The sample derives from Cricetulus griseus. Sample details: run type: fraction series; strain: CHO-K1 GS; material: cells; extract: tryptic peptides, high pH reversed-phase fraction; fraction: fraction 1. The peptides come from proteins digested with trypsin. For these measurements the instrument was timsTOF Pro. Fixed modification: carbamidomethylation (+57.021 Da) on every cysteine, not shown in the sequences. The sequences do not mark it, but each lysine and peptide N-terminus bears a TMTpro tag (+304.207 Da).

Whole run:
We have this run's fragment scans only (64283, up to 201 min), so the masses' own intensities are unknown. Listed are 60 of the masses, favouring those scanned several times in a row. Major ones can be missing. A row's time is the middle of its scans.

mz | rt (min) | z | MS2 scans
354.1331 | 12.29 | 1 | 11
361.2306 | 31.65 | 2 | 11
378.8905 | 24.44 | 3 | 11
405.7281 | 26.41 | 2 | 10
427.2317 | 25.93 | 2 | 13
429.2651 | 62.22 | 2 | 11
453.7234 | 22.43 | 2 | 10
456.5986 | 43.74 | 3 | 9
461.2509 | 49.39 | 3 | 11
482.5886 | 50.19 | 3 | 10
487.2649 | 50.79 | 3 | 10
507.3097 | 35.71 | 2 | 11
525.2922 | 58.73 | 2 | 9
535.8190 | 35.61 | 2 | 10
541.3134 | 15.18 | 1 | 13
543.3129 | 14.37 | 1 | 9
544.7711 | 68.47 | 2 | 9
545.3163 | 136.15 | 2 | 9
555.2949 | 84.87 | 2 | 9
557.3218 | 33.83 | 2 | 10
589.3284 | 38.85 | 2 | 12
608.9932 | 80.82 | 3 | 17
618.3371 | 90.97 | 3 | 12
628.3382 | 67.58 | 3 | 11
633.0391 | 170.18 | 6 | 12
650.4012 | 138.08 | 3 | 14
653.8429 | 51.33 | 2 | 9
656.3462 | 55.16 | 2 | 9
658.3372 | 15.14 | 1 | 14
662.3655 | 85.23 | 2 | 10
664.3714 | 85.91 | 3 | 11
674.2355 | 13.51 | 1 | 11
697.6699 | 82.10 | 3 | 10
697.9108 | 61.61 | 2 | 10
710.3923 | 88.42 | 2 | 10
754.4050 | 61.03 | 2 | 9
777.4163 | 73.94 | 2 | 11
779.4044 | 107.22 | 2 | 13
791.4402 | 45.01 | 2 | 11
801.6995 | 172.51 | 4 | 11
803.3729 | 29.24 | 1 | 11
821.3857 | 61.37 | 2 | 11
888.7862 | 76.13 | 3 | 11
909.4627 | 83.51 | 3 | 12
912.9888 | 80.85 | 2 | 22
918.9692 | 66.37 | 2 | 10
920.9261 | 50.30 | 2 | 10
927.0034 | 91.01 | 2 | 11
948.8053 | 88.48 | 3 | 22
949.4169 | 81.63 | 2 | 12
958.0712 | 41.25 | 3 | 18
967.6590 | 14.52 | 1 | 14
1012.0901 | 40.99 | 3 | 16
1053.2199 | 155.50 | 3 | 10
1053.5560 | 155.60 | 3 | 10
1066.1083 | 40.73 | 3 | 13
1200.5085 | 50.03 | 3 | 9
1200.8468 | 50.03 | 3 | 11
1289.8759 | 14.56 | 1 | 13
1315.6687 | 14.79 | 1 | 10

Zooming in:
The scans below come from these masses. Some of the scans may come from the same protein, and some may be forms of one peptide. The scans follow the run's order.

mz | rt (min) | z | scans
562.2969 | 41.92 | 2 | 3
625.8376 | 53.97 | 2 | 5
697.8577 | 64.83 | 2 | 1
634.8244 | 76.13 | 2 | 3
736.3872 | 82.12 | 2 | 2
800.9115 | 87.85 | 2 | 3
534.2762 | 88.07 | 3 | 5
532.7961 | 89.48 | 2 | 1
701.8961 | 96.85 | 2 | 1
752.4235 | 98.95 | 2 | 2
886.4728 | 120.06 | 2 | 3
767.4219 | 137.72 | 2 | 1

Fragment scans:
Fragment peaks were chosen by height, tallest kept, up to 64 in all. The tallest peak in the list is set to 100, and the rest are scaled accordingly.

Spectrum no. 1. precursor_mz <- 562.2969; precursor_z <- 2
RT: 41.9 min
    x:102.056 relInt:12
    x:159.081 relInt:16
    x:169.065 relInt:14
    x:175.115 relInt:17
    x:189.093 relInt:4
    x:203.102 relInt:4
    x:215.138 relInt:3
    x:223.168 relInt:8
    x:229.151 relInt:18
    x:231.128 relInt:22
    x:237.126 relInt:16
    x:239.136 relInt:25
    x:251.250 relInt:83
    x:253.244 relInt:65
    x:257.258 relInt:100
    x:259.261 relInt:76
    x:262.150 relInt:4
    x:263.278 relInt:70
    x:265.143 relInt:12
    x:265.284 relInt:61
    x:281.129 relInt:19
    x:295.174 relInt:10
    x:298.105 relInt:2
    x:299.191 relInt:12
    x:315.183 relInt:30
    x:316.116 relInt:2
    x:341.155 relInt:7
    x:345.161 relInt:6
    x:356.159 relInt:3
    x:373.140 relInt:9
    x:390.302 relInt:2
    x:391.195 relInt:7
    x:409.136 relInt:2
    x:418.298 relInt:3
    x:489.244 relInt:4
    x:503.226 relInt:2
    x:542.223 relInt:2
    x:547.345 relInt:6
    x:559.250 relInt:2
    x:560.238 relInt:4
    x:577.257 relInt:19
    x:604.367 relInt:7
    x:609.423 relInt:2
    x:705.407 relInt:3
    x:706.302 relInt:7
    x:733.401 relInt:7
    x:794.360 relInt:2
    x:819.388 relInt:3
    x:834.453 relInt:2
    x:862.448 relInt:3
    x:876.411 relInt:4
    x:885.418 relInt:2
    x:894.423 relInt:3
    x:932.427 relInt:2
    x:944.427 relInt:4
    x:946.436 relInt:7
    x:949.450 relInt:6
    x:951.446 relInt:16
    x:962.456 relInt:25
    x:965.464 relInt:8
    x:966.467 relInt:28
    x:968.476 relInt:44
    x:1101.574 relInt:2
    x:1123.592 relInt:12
Top hit: LEGEESR
Probability correct: 0.60
Could also be: other (0.40)
Protein: Vimentin (VIM, P48670), if the peptide is right
What each peak is: 577.257 [y5], 102.056 [E immonium], 1123.592 [parent], 706.302 [y6], 733.401 [b4], 604.367 [b3], 391.195 [y3], 547.345 [b2], 262.150 [y2], 560.238 [y5-17], 705.407 [a4], 862.448 [b5], 418.298 [b1], 834.453 [a5], 390.302 [a1], 559.250 [y5-18]

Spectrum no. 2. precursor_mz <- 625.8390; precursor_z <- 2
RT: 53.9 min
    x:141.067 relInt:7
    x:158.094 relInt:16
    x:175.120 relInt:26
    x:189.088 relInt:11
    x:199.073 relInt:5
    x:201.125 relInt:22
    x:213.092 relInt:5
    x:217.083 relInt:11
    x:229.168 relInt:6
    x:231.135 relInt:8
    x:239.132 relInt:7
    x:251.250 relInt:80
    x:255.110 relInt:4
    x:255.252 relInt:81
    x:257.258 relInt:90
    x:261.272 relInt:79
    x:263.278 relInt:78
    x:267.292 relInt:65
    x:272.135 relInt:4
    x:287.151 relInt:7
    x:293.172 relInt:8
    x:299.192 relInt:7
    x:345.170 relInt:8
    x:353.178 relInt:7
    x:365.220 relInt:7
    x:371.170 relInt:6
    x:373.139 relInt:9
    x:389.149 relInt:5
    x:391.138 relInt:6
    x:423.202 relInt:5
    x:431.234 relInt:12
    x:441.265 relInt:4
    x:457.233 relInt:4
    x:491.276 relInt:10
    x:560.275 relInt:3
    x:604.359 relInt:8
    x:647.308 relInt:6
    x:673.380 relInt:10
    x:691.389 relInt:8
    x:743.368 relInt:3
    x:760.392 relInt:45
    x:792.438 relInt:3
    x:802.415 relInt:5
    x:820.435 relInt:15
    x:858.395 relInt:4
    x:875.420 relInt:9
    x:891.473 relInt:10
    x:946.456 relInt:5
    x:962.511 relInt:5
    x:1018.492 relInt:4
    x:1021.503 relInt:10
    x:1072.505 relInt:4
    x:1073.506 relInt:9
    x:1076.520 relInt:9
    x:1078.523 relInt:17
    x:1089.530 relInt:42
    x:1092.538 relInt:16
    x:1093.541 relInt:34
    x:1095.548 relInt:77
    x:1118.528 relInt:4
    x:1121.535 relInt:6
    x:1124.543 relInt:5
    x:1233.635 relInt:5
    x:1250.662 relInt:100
Top hit: ADLSEAANR
Probability correct: 0.99
Protein: Vimentin (VIM, P48670)
What each peak is: 1250.662 [parent], 760.392 [y7], 175.120 [y1], 158.094 [y1-17], 820.435 [b5], 431.234 [y4], 491.276 [b2], 891.473 [b6], 673.380 [b4-18], 875.420 [y8], 691.389 [b4], 604.359 [b3], 647.308 [y6], 802.415 [b5-18], 962.511 [b7], 272.135 [y2-17], 858.395 [y8-17], 560.275 [y5], 743.368 [y7-17], 792.438 [a5]

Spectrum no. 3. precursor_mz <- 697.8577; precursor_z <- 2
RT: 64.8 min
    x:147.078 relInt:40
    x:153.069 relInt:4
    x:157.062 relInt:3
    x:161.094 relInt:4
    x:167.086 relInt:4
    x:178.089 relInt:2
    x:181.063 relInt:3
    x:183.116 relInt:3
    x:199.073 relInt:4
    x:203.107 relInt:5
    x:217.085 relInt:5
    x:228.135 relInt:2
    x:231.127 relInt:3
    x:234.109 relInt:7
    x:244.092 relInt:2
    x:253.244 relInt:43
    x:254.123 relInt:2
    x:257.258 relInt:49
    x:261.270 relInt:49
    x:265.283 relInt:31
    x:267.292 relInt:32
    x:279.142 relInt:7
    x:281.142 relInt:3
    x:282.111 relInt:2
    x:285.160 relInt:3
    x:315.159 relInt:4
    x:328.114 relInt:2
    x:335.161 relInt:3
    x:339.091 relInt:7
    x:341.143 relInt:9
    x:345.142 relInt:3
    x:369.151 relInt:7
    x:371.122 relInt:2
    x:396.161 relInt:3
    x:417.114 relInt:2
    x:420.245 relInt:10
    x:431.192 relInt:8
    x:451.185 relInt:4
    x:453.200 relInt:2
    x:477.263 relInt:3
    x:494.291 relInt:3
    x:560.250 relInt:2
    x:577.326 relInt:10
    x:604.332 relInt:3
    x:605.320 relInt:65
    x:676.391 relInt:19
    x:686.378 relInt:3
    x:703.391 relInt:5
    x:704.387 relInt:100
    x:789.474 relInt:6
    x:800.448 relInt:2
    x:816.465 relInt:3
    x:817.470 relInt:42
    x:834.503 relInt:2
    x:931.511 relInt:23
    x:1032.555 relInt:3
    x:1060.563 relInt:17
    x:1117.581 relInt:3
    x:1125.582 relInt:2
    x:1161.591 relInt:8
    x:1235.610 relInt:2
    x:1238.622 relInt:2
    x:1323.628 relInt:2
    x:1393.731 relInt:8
Top hit: DGQVINETSQ
Probability correct: 0.99
Protein: Vimentin (VIM, P48670)
What each peak is: 704.387 [b4], 605.320 [b3], 817.470 [b5], 147.078 [y1], 931.511 [b6], 676.391 [a4], 1060.563 [b7], 420.245 [b1], 577.326 [a3], 1161.591 [b8], 234.109 [y2], 789.474 [a5], 217.085 [y2-17], 477.263 [b2], 335.161 [y3], 686.378 [b4-18], 345.142 [internal-NET], 800.448 [b5-17], 244.092 [internal-NE], 228.135 [internal-QV]

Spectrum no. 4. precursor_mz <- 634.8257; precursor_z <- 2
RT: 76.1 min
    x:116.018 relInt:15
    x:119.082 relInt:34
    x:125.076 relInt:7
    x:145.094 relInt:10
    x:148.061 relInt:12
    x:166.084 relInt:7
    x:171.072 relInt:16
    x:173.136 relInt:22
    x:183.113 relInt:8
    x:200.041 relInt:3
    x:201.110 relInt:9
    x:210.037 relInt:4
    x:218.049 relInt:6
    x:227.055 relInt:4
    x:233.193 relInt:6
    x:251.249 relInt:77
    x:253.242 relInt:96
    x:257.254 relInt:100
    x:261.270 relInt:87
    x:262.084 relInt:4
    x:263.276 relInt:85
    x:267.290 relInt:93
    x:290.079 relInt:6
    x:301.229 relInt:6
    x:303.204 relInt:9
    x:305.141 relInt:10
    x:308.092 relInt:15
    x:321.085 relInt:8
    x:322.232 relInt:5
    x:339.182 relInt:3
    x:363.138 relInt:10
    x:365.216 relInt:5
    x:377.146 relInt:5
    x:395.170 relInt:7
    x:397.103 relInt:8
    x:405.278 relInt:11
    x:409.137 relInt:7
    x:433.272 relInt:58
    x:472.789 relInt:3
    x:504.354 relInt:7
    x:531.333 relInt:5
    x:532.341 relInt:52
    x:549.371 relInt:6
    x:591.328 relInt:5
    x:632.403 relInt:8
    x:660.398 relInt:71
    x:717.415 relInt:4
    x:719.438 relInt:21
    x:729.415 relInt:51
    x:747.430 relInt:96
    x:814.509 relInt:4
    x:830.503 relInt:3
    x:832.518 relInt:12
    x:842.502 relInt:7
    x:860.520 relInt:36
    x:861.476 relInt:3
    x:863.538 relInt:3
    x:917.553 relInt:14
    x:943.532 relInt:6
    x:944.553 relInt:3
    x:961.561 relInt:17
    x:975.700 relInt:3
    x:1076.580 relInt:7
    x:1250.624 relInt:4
Top hit: QVQSLTCE
Probability correct: 0.99
Protein: Vimentin (VIM, P48670)
What each peak is: 747.430 [b4], 660.398 [b3], 433.272 [b1], 532.341 [b2], 729.415 [b4-18], 860.520 [b5], 719.438 [a4], 961.561 [b6], 308.092 [y2], 148.061 [y1], 832.518 [a5], 405.278 [a1], 632.403 [a3], 842.502 [b5-18], 409.137 [y3], 290.079 [y2-18]

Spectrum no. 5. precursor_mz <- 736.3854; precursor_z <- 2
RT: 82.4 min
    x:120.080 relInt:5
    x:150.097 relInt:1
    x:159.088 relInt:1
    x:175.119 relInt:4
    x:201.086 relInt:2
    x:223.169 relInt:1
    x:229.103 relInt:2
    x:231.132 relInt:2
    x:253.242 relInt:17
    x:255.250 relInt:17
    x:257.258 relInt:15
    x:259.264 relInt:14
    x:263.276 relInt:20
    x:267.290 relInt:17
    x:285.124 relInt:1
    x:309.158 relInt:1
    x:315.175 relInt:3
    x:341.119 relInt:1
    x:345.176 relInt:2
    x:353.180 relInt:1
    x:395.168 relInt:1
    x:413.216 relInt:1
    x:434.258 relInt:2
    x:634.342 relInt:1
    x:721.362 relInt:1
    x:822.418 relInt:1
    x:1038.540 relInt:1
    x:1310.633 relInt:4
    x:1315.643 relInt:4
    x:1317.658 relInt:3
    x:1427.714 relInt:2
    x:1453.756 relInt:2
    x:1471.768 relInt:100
Top hit: EAESTLQSFR
Probability correct: 0.80
Could also be: other (0.20)
Protein: Vimentin (VIM, P48670), if the peptide is right
What each peak is: 1471.768 [parent], 120.080 [F immonium], 175.119 [y1], 434.258 [b1], 1038.540 [y9], 634.342 [b3], 822.418 [b5], 721.362 [b4]

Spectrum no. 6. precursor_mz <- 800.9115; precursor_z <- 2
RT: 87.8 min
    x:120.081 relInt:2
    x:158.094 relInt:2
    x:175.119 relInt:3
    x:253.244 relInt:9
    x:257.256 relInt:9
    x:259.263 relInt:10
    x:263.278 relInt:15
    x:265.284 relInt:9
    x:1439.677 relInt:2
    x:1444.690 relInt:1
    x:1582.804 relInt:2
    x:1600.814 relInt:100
Top hit: EEAESTLQSFR
Probability correct: 0.60
Could also be: other (0.40)
Protein: Vimentin (VIM, P48670), if the peptide is right
What each peak is: 1600.814 [parent], 175.119 [y1], 158.094 [y1-17], 120.081 [F immonium]

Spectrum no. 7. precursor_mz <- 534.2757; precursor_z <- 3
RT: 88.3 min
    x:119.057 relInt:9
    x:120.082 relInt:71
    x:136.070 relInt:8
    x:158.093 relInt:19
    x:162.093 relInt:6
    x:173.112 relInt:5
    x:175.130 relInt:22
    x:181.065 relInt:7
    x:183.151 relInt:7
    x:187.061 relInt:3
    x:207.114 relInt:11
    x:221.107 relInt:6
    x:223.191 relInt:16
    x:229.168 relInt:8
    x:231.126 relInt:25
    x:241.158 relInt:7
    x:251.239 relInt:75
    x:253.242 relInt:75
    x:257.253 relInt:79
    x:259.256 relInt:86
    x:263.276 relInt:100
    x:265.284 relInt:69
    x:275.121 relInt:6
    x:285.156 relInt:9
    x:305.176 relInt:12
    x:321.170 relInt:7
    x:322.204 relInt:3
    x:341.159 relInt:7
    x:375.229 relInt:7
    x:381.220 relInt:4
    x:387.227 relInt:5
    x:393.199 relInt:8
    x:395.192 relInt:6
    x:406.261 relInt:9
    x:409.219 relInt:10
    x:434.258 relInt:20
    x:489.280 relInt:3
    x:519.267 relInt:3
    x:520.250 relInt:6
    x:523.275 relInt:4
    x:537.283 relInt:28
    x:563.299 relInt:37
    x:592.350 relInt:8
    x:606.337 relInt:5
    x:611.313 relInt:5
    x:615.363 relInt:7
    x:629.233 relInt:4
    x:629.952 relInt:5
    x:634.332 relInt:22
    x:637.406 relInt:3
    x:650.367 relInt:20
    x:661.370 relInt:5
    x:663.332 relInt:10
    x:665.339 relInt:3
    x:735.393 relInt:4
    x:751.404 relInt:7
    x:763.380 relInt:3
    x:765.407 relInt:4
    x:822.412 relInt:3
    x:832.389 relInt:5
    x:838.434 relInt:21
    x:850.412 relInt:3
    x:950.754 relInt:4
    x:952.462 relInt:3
Top hit: EEAESTLQSFR
Probability correct: 0.99
Protein: Vimentin (VIM, P48670)
What each peak is: 120.082 [F immonium], 563.299 [b2], 537.283 [y4], 634.332 [b3], 838.434 [y7], 434.258 [b1], 650.367 [y5], 158.093 [y1-17], 409.219 [y3], 406.261 [a1], 751.404 [y6], 520.250 [y4-17], 832.389 [b5-18], 606.337 [a3], 822.412 [a5], 763.380 [b4], 519.267 [y4-18], 850.412 [b5]

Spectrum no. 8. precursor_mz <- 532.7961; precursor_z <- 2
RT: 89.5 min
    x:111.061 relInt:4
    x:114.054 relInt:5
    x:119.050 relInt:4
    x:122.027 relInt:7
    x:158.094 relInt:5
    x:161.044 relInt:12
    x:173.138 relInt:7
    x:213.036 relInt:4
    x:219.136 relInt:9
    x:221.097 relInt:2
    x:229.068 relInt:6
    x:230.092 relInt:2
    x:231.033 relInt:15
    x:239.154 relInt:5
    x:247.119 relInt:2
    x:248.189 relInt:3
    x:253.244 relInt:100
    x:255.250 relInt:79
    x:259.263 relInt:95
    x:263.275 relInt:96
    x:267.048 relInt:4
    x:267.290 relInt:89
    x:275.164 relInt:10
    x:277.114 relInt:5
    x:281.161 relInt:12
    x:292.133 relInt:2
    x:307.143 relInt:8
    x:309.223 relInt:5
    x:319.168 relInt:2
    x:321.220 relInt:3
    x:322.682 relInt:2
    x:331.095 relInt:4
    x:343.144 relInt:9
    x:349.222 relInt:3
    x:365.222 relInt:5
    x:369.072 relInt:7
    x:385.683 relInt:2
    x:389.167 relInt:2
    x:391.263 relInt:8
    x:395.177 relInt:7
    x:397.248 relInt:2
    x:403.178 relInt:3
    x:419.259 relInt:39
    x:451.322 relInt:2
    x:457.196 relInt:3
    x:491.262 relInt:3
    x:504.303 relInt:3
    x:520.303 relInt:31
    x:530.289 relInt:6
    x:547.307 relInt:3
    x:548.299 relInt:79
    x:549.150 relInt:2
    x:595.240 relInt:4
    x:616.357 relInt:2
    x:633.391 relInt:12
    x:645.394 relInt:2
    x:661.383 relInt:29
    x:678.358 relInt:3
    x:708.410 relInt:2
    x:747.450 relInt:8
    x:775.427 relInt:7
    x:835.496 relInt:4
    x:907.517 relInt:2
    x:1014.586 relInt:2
Top hit: not identified

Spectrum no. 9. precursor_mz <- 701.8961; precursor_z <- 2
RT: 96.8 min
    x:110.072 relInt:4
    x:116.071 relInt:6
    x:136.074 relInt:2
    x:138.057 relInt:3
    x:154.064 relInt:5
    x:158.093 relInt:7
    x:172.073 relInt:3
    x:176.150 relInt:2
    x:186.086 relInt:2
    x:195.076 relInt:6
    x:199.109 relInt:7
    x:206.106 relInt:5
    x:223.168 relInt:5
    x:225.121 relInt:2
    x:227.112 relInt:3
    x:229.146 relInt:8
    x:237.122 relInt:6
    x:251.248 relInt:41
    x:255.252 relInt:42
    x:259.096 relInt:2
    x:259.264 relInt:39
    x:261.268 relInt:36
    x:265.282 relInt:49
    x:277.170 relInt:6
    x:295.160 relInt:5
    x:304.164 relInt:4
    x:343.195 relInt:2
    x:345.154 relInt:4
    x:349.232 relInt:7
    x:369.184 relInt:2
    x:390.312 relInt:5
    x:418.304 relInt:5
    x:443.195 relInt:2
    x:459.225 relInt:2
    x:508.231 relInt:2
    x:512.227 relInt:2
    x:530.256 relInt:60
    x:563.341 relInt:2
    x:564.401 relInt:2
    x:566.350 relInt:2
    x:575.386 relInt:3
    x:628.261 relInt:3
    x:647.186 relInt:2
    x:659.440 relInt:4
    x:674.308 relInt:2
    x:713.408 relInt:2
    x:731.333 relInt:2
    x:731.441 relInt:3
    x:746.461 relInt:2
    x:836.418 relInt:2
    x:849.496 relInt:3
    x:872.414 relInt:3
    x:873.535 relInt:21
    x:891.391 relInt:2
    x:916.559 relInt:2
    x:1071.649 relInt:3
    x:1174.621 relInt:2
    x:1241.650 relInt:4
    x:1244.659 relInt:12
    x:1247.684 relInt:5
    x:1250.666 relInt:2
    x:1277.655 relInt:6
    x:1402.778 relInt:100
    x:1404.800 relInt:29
Top hit: LLQVDPEER
Probability correct: 0.98
Protein: phosphorylase kinase (Phkg2, A0A9J7JFA8)
What each peak is: 530.256 [y4], 873.535 [b5], 158.093 [y1-17], 418.304 [b1], 659.440 [b3], 304.164 [y2], 628.261 [y5-17], 872.414 [y7]

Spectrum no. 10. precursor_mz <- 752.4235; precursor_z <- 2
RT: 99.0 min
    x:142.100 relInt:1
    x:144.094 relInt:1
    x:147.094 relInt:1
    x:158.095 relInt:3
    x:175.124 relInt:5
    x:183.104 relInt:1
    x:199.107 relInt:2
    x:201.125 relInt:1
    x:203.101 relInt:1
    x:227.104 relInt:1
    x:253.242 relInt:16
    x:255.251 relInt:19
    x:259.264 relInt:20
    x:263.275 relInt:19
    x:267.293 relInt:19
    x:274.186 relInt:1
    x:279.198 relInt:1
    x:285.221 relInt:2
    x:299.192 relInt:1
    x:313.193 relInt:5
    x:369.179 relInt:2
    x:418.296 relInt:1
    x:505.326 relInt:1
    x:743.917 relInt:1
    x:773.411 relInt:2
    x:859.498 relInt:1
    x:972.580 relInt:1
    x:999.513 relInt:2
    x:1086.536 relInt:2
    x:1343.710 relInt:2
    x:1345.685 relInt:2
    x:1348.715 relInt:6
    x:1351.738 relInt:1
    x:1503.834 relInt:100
Top hit: LSPEQLEEVR
Probability correct: 0.90
Protein: phosphorylase kinase (Phkg2, A0A9J7JFA8)
What each peak is: 1503.834 [parent], 158.095 [y1-17], 773.411 [y6], 1086.536 [y9], 999.513 [y8], 418.296 [b1], 505.326 [b2], 274.186 [y2]

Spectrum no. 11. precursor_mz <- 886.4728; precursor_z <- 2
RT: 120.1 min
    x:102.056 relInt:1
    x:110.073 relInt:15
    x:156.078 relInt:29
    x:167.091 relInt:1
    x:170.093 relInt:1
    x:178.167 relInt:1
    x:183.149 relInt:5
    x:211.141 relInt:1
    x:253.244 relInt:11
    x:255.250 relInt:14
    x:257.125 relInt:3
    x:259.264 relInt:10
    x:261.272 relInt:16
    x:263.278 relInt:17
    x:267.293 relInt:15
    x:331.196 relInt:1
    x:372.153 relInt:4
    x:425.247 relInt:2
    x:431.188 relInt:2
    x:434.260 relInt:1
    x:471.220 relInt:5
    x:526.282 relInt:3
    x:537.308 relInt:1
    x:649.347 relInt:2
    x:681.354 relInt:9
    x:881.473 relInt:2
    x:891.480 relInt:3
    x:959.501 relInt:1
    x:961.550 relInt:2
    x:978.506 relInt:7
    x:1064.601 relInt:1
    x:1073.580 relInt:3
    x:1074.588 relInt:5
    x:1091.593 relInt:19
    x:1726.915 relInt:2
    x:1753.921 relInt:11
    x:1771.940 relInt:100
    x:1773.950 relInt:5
Top hit: ETNLESLPLVDTH
Probability correct: 0.99
Protein: Vimentin (VIM, P48670)
What each peak is: 1771.940 [parent], 156.078 [y1], 1091.593 [b7], 110.073 [H immonium], 681.354 [y6], 978.506 [b6], 471.220 [y4], 372.153 [y3], 891.480 [b5], 257.125 [y2], 1073.580 [b7-18], 649.347 [b3], 881.473 [y8], 102.056 [E immonium], 434.260 [b1]

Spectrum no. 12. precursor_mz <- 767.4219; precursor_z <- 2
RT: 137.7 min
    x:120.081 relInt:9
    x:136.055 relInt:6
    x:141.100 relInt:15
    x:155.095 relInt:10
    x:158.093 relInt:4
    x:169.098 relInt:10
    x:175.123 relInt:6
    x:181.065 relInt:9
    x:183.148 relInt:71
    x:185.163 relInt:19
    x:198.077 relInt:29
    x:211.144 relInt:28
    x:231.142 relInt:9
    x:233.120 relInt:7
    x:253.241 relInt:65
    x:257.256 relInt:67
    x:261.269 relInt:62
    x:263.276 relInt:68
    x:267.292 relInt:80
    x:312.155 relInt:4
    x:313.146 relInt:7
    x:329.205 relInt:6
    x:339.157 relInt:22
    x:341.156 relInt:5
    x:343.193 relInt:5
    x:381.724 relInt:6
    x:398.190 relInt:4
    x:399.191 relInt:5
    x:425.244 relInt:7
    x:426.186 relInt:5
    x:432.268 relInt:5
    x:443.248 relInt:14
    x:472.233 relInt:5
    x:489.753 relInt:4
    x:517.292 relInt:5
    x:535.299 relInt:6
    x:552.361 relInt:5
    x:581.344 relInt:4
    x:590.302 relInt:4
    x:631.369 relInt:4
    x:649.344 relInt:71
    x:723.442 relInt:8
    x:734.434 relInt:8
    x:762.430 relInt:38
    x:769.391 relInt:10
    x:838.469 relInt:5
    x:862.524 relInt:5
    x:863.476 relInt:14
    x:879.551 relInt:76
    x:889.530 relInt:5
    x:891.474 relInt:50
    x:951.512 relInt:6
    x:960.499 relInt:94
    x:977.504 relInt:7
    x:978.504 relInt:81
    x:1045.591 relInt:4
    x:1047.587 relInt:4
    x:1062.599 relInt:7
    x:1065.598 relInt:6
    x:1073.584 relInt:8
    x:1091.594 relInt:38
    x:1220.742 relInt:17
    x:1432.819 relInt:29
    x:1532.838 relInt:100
Compared with scan 11, the neutral mass is about 238.10 Da lighter. Recurring here: scan 11's b3, b5, b6 and b7. Shifted by that mass: that scan's y6 to 443.248 (y4 here).
Top hit: ETNLESLPLVD
Probability correct: 0.99
Protein: Vimentin (VIM, P48670)
What each peak is: 960.499 [b6-18], 978.504 [b6], 649.344 [b3], 891.474 [b5], 762.430 [b4], 1091.594 [b7], 863.476 [a5], 443.248 [y4], 734.434 [a4], 1073.584 [b7-18], 425.244 [y4-18], 535.299 [b2], 517.292 [b2-18]

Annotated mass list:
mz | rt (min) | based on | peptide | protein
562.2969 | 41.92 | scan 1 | LEGEESR (uncertain) | VIM, if the peptide is right
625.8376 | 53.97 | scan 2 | ADLSEAANR | VIM
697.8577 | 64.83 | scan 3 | DGQVINETSQ | VIM
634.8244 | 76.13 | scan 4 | QVQSLTCE | VIM
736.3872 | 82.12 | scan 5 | EAESTLQSFR (uncertain) | VIM, if the peptide is right
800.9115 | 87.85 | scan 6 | EEAESTLQSFR (uncertain) | VIM, if the peptide is right
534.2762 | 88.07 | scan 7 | EEAESTLQSFR | VIM
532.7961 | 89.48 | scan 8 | no label | -
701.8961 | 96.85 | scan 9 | LLQVDPEER | Phkg2
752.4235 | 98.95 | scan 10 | LSPEQLEEVR | Phkg2
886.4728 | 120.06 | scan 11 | ETNLESLPLVDTH | VIM
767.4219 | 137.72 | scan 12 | ETNLESLPLVD | VIM

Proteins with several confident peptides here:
- Scans 2, 3, 4, 7, 11 and 12: 6 peptides of Vimentin (VIM, P48670). These scans cover residues 179-189, 278-286, 304-311, 407-419 and 433-442 of its 448 residues. Scans 1, 5 and 6 may belong here too.
- Scans 9 and 10: 2 peptides of phosphorylase kinase (Phkg2, A0A9J7JFA8). These scans cover residues 70-79 and 279-287 of its 414 residues.